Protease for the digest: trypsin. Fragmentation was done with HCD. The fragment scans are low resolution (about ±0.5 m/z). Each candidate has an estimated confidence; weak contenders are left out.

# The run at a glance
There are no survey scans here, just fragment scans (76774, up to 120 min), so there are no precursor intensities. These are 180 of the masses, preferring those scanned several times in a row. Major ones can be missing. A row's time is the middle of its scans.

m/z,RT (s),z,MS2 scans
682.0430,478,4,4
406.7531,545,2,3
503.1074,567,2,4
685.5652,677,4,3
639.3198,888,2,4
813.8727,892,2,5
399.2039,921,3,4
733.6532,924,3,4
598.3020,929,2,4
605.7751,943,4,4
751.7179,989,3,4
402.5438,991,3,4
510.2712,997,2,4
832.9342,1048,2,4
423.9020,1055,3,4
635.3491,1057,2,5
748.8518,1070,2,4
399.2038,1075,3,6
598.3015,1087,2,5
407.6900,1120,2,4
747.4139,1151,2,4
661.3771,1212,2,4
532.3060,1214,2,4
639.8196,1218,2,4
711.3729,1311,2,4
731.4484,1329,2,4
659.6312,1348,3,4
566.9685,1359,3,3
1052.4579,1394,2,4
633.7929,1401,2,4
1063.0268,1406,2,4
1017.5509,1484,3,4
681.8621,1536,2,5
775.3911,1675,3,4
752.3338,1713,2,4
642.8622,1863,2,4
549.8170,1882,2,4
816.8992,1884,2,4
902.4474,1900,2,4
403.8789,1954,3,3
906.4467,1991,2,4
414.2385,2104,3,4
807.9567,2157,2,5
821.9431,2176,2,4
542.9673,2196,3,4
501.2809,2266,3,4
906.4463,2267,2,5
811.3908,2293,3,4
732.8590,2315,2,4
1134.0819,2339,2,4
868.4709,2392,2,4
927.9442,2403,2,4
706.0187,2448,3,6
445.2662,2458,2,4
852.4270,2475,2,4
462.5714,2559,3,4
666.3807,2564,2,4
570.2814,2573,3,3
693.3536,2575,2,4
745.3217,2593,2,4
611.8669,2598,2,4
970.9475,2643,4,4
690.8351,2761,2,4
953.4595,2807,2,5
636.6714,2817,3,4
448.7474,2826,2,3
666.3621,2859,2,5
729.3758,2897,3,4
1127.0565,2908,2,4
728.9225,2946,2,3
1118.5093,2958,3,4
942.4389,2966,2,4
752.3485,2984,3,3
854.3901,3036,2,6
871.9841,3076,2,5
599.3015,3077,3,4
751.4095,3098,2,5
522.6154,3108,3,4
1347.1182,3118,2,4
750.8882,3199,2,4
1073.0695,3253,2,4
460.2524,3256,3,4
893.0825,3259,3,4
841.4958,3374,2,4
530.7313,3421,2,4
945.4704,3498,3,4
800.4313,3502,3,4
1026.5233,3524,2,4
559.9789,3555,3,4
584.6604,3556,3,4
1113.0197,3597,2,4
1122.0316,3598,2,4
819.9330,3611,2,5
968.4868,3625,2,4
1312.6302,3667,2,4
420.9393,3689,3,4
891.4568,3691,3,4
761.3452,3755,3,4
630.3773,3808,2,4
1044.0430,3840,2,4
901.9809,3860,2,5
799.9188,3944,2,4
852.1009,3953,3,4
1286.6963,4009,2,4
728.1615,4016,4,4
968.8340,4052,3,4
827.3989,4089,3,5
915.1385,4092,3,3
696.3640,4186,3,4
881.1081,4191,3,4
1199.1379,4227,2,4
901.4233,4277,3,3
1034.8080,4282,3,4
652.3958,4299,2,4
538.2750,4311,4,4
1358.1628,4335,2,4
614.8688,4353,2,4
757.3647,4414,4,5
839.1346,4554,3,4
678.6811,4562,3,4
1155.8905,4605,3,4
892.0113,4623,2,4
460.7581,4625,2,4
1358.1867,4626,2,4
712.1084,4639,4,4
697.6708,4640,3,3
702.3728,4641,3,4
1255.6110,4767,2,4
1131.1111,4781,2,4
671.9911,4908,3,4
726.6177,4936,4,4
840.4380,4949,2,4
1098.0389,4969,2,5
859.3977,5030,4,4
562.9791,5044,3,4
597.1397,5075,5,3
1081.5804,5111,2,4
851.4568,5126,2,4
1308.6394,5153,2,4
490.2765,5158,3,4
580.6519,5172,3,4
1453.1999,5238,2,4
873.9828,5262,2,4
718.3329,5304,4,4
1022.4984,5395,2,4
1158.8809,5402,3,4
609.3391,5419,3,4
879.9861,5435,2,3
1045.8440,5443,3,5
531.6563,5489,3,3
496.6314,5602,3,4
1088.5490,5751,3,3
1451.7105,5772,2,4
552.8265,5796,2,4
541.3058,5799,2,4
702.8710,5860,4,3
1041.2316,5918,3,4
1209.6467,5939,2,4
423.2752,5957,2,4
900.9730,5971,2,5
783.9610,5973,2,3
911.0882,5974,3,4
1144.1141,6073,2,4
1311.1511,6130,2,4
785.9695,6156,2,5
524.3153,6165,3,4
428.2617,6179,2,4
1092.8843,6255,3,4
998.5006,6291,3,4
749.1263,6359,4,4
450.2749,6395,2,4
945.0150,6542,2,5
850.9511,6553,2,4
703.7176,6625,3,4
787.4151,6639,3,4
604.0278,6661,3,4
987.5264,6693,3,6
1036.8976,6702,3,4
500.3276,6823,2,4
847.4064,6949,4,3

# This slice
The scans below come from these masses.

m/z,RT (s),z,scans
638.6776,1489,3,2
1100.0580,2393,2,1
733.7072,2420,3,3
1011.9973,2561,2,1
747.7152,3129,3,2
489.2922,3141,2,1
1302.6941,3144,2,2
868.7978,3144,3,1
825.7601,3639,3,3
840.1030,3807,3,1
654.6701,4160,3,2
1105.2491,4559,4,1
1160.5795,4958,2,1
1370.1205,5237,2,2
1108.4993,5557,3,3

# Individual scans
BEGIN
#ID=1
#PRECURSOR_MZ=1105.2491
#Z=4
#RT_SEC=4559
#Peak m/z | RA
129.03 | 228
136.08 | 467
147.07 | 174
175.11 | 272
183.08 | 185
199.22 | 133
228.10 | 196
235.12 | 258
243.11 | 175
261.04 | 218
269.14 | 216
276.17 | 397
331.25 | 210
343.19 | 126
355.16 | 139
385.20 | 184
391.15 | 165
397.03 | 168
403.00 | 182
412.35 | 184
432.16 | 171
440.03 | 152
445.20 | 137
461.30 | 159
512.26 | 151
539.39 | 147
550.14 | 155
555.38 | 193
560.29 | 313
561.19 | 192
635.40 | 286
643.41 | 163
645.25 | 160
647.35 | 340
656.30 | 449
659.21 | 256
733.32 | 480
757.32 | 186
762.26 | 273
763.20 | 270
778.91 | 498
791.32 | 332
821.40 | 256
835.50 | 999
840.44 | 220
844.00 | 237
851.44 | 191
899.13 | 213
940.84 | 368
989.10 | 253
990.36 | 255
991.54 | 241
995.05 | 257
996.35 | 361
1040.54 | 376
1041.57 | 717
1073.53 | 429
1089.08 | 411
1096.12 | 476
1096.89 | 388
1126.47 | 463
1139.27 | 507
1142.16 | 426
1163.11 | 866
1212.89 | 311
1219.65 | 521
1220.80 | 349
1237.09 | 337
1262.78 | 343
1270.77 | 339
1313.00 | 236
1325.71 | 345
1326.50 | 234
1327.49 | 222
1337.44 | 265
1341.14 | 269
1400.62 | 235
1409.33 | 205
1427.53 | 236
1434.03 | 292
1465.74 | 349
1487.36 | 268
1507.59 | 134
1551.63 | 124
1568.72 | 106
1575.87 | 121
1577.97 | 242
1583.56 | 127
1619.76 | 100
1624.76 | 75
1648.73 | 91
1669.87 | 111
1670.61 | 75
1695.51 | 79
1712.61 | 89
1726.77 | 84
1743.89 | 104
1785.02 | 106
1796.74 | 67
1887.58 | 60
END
Peak annotations:
  175.11 y1 +R
  276.17 y2 +T
  391.15 y3 +D
  647.35 y5 +QQ
  762.26 y6 +D
  1465.74 y12
  733.32 y12^2
  1695.51 y14 +DD
  1796.74 y15 +T
  899.13 y15^2
  269.14 b2 +MH
  397.03 b3 +Q
  199.22 b3^2
  560.29 b4 +Y
  778.91 b14^2
  1669.87 b15 +L
  835.50 b15^2
  1163.11 b22^2
  1219.65 b23^2 +I
  851.44 b24^3 +L
  1583.56 b30^2
  136.08 immonium Y
Interpretation: MHQYRAPGEQDGDALPLGSSVDILATDDPDFTQDDQQDTR (0.99)

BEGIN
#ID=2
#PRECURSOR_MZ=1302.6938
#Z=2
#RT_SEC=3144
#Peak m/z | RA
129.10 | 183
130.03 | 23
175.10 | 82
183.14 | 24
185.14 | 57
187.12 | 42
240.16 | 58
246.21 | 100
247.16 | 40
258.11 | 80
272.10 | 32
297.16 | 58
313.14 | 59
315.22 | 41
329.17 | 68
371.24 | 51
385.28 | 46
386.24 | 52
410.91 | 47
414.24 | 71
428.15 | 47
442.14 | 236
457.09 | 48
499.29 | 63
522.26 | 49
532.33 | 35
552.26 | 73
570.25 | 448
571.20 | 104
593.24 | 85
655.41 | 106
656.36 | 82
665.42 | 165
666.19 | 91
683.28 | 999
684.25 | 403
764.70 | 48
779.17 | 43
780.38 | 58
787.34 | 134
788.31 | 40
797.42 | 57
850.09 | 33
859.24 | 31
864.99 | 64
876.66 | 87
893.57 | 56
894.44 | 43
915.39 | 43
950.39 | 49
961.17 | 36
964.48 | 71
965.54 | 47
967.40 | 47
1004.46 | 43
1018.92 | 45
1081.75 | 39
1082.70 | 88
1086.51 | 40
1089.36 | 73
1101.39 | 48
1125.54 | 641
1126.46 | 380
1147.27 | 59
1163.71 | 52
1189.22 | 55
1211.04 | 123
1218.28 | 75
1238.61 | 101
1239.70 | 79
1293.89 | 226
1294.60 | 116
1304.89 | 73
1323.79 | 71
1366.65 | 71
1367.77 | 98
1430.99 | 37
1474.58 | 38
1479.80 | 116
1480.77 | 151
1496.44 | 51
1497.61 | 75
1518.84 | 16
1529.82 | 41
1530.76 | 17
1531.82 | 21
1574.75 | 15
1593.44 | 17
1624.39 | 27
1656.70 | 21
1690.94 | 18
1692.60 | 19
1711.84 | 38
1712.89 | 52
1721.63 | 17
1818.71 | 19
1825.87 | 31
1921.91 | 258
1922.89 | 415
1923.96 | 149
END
Peak annotations:
  175.10 y1 +R
  246.21 y2 +A
  522.26 y4 +FE
  593.24 y5 +A
  787.34 y7 +GH
  915.39 y8 +Q
  1125.54 y10 +PL
  1238.61 y11 +I
  1367.77 y12 +E
  1711.84 y15 +SQE
  1921.91 y17 +PL
  1211.04 y22^2
  185.14 b2 +IA
  313.14 b4 +AG
  442.14 b5 +E
  570.25 b6 +K
  683.28 b7 +I
  780.38 b8 +P
  893.57 b9 +L
  1366.65 b13
  1479.80 b14 +I
  552.26 b6-18
  665.42 b7-18
  414.24 a5
  655.41 a7
  1293.89 precursor-18^2
  1294.60 precursor-17^2
  571.20 b6 M+1
  684.25 b7 M+1
  788.31 y7 M+1
  1126.46 y10 M+1
  1239.70 y11 M+1
Interpretation: IAAGEKIPLSQEEIPLQGHAFEAR (0.99)

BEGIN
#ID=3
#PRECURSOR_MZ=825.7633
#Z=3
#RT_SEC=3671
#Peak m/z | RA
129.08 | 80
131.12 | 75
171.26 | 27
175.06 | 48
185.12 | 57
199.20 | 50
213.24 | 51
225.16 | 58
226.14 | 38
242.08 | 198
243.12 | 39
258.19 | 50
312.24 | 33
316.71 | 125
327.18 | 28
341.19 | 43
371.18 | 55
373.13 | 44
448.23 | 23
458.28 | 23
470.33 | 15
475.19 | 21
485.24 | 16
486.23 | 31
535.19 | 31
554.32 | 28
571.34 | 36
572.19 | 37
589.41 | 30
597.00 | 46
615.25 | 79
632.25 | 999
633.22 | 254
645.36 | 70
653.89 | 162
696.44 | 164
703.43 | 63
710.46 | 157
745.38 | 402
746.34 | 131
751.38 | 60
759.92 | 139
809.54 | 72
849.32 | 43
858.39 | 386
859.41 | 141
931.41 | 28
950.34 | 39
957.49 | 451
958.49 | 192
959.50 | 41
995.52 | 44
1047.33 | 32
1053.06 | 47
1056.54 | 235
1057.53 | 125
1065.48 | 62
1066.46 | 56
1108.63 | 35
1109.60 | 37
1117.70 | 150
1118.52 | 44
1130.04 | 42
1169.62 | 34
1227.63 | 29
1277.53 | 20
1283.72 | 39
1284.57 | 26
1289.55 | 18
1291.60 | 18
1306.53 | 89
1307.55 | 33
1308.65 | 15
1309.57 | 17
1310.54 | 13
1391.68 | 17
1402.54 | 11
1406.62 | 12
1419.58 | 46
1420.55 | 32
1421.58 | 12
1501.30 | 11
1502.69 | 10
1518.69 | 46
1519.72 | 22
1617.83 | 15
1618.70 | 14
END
Peak annotations:
  175.06 y1 +R
  448.23 y4 +SGE
  535.19 y5 +S
  632.25 y6 +P
  316.71 y6^2
  745.38 y7 +L
  373.13 y7^2
  858.39 y8 +I
  957.49 y9 +V
  1056.54 y10 +V
  1169.62 y11 +I
  1283.72 y12 +N
  995.52 y18^2
  1053.06 y19^2 +D
  1117.70 y20^2 +E
  242.08 b2 +LQ
  371.18 b3 +E
  486.23 b4 +D
  849.32 b7 +ESF
  950.34 b8 +T
  1306.53 b11 +NKN
  653.89 b11^2
  1419.58 b12 +I
  710.46 b12^2
  1518.69 b13 +V
  759.92 b13^2
  1617.83 b14 +V
  809.54 b14^2
  696.44 y19-18^3
  1047.33 b9-17
  633.22 y6 M+1
  746.34 y7 M+1
  859.41 y8 M+1
  958.49 y9 M+1
  1057.53 y10 M+1
  1284.57 y12 M+1
  1307.55 b11 M+1
  1420.55 b12 M+1
  1519.72 b13 M+1
  1618.70 b14 M+1
Interpretation: LQEDESFTNKNIVVILPSSGER (0.99)

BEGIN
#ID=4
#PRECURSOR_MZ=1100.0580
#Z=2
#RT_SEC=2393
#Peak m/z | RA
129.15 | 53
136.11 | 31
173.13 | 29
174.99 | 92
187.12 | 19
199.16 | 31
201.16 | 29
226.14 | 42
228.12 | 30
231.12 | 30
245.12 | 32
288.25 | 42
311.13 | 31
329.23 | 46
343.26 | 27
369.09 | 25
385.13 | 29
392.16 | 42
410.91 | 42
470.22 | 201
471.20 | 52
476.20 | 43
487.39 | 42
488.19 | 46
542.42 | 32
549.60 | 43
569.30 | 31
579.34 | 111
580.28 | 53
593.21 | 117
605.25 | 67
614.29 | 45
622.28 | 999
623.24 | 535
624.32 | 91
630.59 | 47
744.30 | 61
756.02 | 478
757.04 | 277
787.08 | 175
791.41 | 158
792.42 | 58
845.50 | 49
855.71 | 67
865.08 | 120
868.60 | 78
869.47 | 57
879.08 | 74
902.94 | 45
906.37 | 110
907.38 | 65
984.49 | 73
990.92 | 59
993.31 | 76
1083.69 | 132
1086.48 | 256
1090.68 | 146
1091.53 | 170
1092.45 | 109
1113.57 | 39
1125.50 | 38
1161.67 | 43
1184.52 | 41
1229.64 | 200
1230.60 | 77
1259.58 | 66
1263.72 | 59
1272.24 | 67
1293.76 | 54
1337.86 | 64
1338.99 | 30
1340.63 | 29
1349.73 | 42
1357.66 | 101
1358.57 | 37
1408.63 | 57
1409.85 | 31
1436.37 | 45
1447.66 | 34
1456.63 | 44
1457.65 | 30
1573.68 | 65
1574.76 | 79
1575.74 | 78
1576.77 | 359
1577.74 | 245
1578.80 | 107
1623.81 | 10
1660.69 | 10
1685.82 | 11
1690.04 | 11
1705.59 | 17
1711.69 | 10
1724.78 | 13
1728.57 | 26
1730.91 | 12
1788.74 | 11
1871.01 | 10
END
Peak annotations:
  174.99 y1 +R
  476.20 y4 +FGP
  791.41 y7 +TLT
  906.37 y8 +N(deam)
  1092.45 y10 +AD
  1229.64 y11 +H
  1357.66 y12 +K
  1456.63 y13 +V
  614.29 b6
  1408.63 b13
  1340.63 y12-17
  1161.67 b11-17
  187.12 a2
  792.42 y7 M+1
  907.38 y8 M+1
  1230.60 y11 M+1
  1358.57 y12 M+1
  1457.65 y13 M+1
Interpretation: TLNDAVEVKHADN(deam)TLTFGPR (0.98)

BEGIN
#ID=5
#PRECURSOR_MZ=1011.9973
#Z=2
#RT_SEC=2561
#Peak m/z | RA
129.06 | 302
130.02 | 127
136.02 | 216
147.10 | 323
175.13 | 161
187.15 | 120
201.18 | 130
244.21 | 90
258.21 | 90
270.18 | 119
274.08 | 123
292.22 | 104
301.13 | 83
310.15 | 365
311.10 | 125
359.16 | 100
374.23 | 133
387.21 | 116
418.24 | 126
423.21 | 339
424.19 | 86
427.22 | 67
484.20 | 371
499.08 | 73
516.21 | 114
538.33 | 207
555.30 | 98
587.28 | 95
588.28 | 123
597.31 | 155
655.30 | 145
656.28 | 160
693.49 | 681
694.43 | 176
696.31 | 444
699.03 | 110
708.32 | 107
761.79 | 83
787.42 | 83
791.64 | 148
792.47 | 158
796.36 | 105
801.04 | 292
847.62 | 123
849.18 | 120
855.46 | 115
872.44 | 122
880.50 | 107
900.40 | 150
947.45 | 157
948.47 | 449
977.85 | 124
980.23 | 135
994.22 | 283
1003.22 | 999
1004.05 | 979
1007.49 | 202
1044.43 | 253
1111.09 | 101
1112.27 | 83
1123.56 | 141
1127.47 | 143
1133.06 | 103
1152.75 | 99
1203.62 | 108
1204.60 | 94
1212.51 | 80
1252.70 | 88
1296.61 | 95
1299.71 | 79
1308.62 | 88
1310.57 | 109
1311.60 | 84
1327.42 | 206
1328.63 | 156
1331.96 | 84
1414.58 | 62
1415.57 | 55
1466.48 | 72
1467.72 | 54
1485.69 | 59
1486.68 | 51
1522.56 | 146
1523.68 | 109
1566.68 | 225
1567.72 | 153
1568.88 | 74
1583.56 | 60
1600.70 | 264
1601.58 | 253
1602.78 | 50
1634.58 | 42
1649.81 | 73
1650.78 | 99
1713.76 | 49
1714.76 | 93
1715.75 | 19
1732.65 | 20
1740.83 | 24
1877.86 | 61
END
Peak annotations:
  147.10 y1 +K
  310.15 y2 +Y
  423.21 y3 +L
  538.33 y4 +D
  696.31 y6 +SA
  1123.56 y10
  947.45 y16^2
  900.40 b7
  1127.47 b9 +NL
  1414.58 b12 +TVS
  1485.69 b13 +A
  1600.70 b14 +D
  801.04 b14^2
  1713.76 b15 +L
  129.06 y1-18
  292.22 y2-18
  427.22 b3-17
  1310.57 b11-17
  1583.56 b14-17
  872.44 a7
  1299.71 a11
  1003.22 precursor-18^2
  136.02 immonium Y
  424.19 y3 M+1
  1311.60 b11-17 M+1
  1415.57 b12 M+1
  1486.68 b13 M+1
  1601.58 b14 M+1
Interpretation: Q(deam)WQERGNNLTVSADLYK (0.90); else QWQERGN(deam)NLTVSADLYK (0.05)

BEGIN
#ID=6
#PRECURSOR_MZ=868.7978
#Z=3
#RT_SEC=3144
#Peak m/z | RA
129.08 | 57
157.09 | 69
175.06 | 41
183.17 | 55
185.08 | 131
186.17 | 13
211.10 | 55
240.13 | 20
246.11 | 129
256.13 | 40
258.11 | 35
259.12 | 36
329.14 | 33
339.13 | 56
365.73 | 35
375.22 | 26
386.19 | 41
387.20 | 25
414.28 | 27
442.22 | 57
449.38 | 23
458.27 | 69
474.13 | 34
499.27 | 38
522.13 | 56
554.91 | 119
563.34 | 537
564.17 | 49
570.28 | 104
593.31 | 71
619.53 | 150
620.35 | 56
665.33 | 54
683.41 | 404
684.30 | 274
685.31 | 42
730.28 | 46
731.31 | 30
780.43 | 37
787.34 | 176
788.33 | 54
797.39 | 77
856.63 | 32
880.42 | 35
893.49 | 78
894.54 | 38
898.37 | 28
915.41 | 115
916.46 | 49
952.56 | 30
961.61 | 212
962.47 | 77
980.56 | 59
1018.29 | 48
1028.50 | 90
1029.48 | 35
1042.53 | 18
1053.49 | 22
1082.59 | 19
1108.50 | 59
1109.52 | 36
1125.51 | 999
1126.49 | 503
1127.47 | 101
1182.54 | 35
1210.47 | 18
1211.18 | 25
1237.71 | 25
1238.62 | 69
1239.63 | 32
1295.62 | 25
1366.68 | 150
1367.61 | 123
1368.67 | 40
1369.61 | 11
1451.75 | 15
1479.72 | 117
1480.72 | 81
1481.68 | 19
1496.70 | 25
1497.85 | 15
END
Same neutral mass as scan 2, at another charge and at about the same time. The peaks in common include scan 2's y1, y2, y4, y5, y7, y8, y10 and y11.
Peak annotations:
  175.06 y1 +R
  246.11 y2 +A
  375.22 y3 +E
  522.13 y4 +F
  593.31 y5 +A
  730.28 y6 +H
  365.73 y6^2
  787.34 y7 +G
  915.41 y8 +Q
  458.27 y8^2
  1028.50 y9 +L
  1125.51 y10 +P
  563.34 y10^2
  1238.62 y11 +I
  1496.70 y13 +EE
  961.61 y17^2
  185.08 b2 +IA
  256.13 b3 +A
  442.22 b5 +GE
  570.28 b6 +K
  683.41 b7 +I
  780.43 b8 +P
  893.49 b9 +L
  980.56 b10 +S
  554.91 b11^2 +Q
  1237.71 b12 +E
  619.53 b12^2
  1366.68 b13 +E
  1479.72 b14 +I
  898.37 y8-17
  665.33 b7-18
  788.33 y7 M+1
  894.54 b9 M+1
  916.46 y8 M+1
  1029.48 y9 M+1
  1126.49 y10 M+1
  1239.63 y11 M+1
  1480.72 b14 M+1
  1497.85 y13 M+1
Interpretation: IAAGEKIPLSQEEIPLQGHAFEAR (0.99)

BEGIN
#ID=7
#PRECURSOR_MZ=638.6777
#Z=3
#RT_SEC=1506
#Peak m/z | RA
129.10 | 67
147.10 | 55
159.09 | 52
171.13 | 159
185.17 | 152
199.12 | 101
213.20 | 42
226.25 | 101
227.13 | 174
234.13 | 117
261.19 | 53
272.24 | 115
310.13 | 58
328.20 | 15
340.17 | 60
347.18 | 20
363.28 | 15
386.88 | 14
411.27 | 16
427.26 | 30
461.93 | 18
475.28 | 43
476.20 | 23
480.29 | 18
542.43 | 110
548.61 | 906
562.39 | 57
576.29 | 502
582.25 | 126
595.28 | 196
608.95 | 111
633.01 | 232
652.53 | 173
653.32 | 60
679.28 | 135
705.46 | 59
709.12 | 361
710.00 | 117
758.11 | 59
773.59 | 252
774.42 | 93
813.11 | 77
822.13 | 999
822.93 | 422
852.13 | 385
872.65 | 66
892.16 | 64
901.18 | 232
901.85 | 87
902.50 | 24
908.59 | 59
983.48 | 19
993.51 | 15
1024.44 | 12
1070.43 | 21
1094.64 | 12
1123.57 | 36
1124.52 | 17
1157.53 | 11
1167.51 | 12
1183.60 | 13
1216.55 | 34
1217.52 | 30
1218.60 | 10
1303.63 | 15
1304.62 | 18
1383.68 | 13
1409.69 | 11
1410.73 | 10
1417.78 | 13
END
Peak annotations:
  147.10 y1 +K
  234.13 y2 +S
  1216.55 y10
  608.95 y10^2
  652.53 y11^2 +S
  709.12 y12^2 +L
  773.59 y13^2 +E
  822.13 y14^2 +P
  548.61 y14^3
  901.18 y16^2 +GT
  171.13 b2 +LG
  272.24 b3 +T
  185.17 b4^2 +P
  129.10 y1-18
  813.11 y14-18^2
  542.43 y14-18^3
  892.16 y16-18^2
  582.25 y15^3 or b11-18^2
  633.01 precursor-18^3
  1217.52 y10 M+1
Interpretation: LGTPELSPTERKELESK (0.99)

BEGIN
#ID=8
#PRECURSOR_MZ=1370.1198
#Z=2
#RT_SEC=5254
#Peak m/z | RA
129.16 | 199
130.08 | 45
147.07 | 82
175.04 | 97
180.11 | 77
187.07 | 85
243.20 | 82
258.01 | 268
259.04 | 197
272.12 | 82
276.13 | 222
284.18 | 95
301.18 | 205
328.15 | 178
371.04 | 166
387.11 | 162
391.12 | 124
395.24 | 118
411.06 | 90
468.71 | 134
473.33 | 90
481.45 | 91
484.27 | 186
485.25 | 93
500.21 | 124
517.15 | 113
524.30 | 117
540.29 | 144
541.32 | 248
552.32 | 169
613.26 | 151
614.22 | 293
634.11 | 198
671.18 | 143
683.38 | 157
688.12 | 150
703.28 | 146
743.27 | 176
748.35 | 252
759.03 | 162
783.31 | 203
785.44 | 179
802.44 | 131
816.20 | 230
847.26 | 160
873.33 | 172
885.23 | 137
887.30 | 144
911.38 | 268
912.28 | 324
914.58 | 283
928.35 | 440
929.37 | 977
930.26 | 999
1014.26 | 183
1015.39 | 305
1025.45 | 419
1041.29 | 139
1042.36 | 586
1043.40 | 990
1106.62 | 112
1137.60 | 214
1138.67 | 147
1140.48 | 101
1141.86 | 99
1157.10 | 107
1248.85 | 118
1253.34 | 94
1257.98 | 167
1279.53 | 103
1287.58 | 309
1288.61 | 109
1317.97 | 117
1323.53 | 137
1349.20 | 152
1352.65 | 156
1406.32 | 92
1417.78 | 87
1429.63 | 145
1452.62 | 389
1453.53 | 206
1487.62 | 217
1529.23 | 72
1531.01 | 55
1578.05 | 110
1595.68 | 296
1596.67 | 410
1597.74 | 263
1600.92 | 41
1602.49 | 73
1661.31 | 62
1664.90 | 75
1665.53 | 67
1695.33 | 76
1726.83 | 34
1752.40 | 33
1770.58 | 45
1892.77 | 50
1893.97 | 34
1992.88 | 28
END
Peak annotations:
  147.07 y1 +K
  276.13 y2 +E
  391.12 y3 +D
  748.35 y6 +NWG
  847.26 y7 +V
  1287.58 y11
  1137.60 b11
  1323.53 b12 +W
  1452.62 b13 +E
  1664.90 b15 +PD
  1892.77 b17 +LD
  129.16 y1-18
  1138.67 b11 M+1
  1288.61 y11 M+1
  1453.53 b13 M+1
  1893.97 b17 M+1
Interpretation: TFGFGAGREDVWEPDLDVNWGDEK (0.90)

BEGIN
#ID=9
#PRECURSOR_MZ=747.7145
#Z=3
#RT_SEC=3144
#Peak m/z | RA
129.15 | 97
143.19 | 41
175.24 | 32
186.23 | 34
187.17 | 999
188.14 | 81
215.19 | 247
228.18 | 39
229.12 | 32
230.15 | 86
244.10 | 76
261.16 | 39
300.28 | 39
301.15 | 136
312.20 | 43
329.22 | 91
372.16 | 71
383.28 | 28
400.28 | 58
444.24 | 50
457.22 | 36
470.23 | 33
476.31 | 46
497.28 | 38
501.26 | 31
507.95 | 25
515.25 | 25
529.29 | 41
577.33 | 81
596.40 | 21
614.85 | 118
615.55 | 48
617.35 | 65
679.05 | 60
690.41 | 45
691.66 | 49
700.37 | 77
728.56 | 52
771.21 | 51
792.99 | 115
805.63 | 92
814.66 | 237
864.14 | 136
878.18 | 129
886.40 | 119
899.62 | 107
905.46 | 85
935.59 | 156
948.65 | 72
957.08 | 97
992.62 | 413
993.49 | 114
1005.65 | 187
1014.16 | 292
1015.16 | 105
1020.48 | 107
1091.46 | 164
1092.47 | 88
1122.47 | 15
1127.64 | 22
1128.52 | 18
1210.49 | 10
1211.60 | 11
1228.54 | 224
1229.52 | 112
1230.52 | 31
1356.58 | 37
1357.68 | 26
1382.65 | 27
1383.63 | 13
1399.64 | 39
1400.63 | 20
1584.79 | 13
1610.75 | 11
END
Peak annotations: no ion series assigned
Interpretation: not identified

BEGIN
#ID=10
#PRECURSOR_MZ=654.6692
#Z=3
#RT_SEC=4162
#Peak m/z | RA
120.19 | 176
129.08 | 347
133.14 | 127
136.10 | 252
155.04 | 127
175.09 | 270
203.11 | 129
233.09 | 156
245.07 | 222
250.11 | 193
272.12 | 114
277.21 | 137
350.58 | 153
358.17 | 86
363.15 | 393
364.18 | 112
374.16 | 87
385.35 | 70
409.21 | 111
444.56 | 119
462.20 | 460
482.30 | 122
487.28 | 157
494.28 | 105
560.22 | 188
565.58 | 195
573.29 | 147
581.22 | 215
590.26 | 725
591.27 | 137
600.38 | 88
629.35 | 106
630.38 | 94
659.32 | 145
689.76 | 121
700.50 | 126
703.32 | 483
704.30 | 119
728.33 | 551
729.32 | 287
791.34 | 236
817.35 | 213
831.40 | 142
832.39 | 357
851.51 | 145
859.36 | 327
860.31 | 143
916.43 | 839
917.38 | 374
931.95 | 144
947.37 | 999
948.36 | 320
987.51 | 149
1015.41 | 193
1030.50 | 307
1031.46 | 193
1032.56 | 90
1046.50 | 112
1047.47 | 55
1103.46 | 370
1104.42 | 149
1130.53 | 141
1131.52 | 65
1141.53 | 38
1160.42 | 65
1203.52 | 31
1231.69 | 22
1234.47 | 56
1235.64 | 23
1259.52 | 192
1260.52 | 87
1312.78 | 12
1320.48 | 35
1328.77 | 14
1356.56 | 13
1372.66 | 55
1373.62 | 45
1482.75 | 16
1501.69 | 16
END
Peak annotations:
  175.09 y1 +R
  363.15 y3 +GM
  462.20 y4 +V
  590.26 y5 +Q
  703.32 y6 +L
  832.39 y7 +E
  947.37 y8 +D
  1046.50 y9 +V
  1103.46 y10 +G
  1234.47 y11 +M
  482.30 b4
  581.22 b5 +V
  728.33 b6 +F
  859.36 b7 +M
  916.43 b8 +G
  1015.41 b9 +V
  1130.53 b10 +D
  565.58 b10^2
  1259.52 b11 +E
  1372.66 b12 +L
  573.29 y5-17
  1482.75 b13-18
  791.34 b14-18^2
  831.40 a7
  364.18 y3 M+1
  591.27 y5 M+1
  704.30 y6 M+1
  729.32 b6 M+1
  860.31 b7 M+1
  917.38 b8 M+1
  948.36 y8 M+1
  1047.47 y9 M+1
  1104.42 y10 M+1
  1131.52 b10 M+1
  1235.64 y11 M+1
  1260.52 b11 M+1
  1373.62 b12 M+1
Interpretation: (ac)-VPKDVFMGVDELQVGMR (0.40); else VPK(ac)DVFMGVDELQVGMR (0.10); else none of these (0.50)

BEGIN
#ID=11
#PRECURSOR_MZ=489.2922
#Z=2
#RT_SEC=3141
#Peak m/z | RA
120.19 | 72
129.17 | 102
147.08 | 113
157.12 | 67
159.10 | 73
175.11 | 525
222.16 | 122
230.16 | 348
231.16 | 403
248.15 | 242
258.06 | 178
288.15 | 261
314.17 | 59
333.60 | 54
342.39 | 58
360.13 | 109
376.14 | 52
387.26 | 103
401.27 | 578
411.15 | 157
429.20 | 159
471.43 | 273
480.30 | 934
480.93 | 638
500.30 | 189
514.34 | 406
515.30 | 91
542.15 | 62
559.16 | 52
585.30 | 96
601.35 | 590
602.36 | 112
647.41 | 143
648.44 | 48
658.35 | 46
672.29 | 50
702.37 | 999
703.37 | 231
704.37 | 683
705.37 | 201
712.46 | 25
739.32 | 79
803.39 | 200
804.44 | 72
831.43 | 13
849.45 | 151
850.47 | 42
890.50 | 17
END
Peak annotations:
  175.11 y1 +R
  387.26 y3 +IV
  500.30 y4 +L
  647.41 y5 +F
  704.37 y6 +G
  890.50 y8 +SV
  147.08 a2
  803.39 b8 or y7
  480.30 precursor-18^2
  120.19 immonium F
  648.44 y5 M+1
  705.37 y6 M+1
Interpretation: SSVGFLIVR (0.95)

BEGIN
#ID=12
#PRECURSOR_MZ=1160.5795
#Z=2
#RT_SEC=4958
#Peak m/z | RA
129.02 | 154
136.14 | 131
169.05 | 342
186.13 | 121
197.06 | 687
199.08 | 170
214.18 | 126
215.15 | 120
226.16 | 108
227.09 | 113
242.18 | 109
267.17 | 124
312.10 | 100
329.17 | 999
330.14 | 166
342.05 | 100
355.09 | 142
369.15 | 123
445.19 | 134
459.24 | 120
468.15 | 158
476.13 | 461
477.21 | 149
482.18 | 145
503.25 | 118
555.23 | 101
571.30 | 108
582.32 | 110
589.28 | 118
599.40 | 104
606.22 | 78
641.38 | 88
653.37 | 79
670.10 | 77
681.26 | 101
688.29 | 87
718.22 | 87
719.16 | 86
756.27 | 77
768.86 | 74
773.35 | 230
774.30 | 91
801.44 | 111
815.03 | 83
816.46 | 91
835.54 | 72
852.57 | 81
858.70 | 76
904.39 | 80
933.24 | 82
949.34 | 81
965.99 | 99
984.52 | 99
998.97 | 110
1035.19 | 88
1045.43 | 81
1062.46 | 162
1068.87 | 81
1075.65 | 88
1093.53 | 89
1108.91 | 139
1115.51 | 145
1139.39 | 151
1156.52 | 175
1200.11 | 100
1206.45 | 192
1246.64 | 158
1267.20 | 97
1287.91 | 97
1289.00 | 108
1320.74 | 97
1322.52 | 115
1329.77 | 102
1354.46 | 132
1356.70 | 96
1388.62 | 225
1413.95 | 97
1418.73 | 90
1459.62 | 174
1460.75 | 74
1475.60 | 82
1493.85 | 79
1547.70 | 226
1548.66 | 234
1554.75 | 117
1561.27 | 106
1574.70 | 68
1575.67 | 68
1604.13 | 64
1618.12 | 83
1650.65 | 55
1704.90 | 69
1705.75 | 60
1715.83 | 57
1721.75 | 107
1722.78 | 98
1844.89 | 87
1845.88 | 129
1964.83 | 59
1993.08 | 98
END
Peak annotations:
  329.17 y3 +PVN
  476.13 y4 +F
  773.35 y7 +PAE
  1115.51 y10 +RGE
  1459.62 y14
  1574.70 y15 +D
  1721.75 y16 +F
  227.09 b2 +LI
  342.05 b3 +D
  599.40 b6 +GTV
  1418.73 b14
  1547.70 b15 +E
  1715.83 b17 +PA
  1844.89 b18 +E
  312.10 y3-17
  459.24 y4-17
  756.27 y7-17
  482.18 b5-18
  199.08 a2
  571.30 a6
  477.21 y4 M+1
  774.30 y7 M+1
  1460.75 y14 M+1
  1548.66 b15 M+1
  1575.67 y15 M+1
  1722.78 y16 M+1
Interpretation: LIDGTVFDSSVARGEPAEFPVN (0.99)

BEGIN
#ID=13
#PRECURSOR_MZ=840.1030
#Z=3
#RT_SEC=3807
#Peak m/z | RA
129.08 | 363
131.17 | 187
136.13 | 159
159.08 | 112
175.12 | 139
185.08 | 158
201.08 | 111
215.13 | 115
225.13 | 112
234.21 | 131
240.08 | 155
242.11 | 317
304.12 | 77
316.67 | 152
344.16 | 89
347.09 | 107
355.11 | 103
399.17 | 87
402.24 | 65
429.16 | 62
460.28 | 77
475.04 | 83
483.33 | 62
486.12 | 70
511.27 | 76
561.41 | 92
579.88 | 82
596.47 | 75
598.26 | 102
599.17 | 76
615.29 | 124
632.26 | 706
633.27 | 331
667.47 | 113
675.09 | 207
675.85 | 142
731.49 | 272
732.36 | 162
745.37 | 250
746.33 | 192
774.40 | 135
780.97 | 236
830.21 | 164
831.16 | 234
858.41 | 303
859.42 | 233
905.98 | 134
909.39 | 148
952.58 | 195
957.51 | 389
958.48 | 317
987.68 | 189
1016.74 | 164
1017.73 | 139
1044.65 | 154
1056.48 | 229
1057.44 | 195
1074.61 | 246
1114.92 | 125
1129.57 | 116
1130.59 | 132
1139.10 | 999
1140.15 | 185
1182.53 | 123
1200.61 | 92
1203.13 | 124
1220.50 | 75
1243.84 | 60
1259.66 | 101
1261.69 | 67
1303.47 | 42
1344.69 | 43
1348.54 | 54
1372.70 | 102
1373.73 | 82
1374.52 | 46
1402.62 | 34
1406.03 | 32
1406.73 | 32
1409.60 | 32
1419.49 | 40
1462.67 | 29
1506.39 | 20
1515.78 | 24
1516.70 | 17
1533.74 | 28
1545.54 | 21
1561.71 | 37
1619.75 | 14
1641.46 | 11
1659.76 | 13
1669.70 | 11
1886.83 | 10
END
Peak annotations: no ion series assigned
Interpretation: unknown

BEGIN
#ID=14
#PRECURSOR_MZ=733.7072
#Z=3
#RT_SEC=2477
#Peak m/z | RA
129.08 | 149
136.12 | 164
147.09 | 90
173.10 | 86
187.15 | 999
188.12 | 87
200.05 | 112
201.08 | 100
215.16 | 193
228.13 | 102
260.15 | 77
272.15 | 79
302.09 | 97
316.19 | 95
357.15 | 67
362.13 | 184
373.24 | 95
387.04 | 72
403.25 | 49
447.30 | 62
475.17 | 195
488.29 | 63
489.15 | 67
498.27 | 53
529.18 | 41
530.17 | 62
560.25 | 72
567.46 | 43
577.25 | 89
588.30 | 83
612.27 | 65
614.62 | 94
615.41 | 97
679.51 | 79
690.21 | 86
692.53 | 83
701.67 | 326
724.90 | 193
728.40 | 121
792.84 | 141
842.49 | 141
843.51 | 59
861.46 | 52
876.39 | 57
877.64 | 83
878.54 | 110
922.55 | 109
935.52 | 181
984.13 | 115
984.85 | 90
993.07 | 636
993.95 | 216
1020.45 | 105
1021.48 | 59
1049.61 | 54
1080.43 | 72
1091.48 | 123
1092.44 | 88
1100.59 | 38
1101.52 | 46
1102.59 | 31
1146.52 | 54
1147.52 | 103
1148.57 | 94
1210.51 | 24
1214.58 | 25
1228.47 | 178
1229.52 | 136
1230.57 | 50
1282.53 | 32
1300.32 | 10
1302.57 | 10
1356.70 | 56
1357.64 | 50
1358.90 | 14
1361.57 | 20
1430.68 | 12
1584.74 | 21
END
Peak annotations:
  272.15 y2 +PR
  577.25 y5 +TFG
  690.21 y6 +L
  1020.45 y9 +DNT
  1091.48 y10 +A
  1228.47 y11 +H
  614.62 y11^2
  1356.70 y12 +K
  728.40 y13^2 +V
  1584.74 y14 +E
  792.84 y14^2
  529.18 y14^3
  842.49 y15^2 +V
  935.52 y17^2 +DA
  993.07 y18^2 +N(deam)
  1049.61 y19^2 +L
  215.16 b2 +TL
  560.25 y5-17
  1210.51 y11-18
  984.13 y18-18^2
  187.15 a2
  302.09 a3
  1021.48 y9 M+1
  1092.44 y10 M+1
  1229.52 y11 M+1
  1357.64 y12 M+1
Interpretation: TLN(deam)DAVEVKHADNTLTFGPR (0.98)

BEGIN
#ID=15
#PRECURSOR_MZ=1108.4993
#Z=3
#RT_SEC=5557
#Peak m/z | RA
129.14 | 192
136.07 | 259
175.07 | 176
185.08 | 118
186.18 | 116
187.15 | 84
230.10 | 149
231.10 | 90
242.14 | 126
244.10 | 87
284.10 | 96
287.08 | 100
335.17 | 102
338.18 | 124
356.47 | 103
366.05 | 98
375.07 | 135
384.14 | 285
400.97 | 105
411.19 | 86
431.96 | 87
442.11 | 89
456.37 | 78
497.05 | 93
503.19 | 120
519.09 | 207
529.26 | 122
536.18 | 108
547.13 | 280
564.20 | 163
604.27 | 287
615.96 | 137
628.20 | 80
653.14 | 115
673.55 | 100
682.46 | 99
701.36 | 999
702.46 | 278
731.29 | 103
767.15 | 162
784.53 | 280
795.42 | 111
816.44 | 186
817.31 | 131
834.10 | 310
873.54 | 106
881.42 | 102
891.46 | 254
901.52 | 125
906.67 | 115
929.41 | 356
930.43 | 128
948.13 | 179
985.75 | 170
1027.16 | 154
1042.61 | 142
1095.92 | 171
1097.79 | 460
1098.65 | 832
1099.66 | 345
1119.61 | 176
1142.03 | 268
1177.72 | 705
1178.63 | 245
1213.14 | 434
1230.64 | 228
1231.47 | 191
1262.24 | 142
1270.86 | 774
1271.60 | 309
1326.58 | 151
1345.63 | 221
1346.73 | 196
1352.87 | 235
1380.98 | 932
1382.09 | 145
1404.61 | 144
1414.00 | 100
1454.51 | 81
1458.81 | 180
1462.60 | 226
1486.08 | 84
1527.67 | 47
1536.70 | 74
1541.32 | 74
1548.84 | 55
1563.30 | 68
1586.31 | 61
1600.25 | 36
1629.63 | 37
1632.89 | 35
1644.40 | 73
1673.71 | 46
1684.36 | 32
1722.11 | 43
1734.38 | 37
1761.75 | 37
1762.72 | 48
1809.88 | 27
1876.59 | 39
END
Peak annotations:
  175.07 y1 +R
  375.07 y3 +VT
  503.19 y4 +K
  604.27 y5 +T
  701.36 y6 +P
  816.44 y7 +D
  929.41 y8 +L
  1042.61 y9 +I
  1230.64 y11 +MG
  615.96 y11^2
  1345.63 y12 +D
  673.55 y12^2
  1458.81 y13 +I
  795.42 y14^2 +M
  1027.16 y18^2
  1177.72 y21^2 +ATE
  1213.14 y22^2 +A
  1270.86 y23^2 +N(deam)
  1380.98 y25^2 +GY
  1462.60 y26^2 +Y
  230.10 b3 +GGD
  287.08 b4 +G
  400.97 b5 +N
  564.20 b6 +Y
  1271.60 b13
  1563.30 b15 +EY
  1734.38 b17 +GN
  384.14 b5-17
  547.13 b6-17
  767.15 b8-17
  536.18 a6
  881.42 y16^2 or b9-18
  136.07 immonium Y
  702.46 y6 M+1
  930.43 y8 M+1
  1231.47 y11 M+1
  1346.73 y12 M+1
Interpretation: GGDGNYGYN(deam)AATEEYGNMIDMGILDPTKVTR (0.85); else GGDGNYGYNAATEEYGN(deam)MIDMGILDPTKVTR (0.10)

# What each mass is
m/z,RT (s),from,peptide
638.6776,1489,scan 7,LGTPELSPTERKELESK
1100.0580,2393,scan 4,TLNDAVEVKHADN(deam)TLTFGPR
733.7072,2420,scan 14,TLN(deam)DAVEVKHADNTLTFGPR
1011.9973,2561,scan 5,Q(deam)WQERGNNLTVSADLYK (site uncertain)
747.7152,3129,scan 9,unknown
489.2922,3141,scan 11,SSVGFLIVR
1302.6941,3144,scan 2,IAAGEKIPLSQEEIPLQGHAFEAR
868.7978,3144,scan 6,IAAGEKIPLSQEEIPLQGHAFEAR
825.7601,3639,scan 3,LQEDESFTNKNIVVILPSSGER
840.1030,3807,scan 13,unknown
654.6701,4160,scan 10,(ac)-VPKDVFMGVDELQVGMR (only a guess)
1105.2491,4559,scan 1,MHQYRAPGEQDGDALPLGSSVDILATDDPDFTQDDQQDTR
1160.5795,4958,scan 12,LIDGTVFDSSVARGEPAEFPVN
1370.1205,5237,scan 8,TFGFGAGREDVWEPDLDVNWGDEK
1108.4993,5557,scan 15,GGDGNYGYN(deam)AATEEYGNMIDMGILDPTKVTR (site uncertain)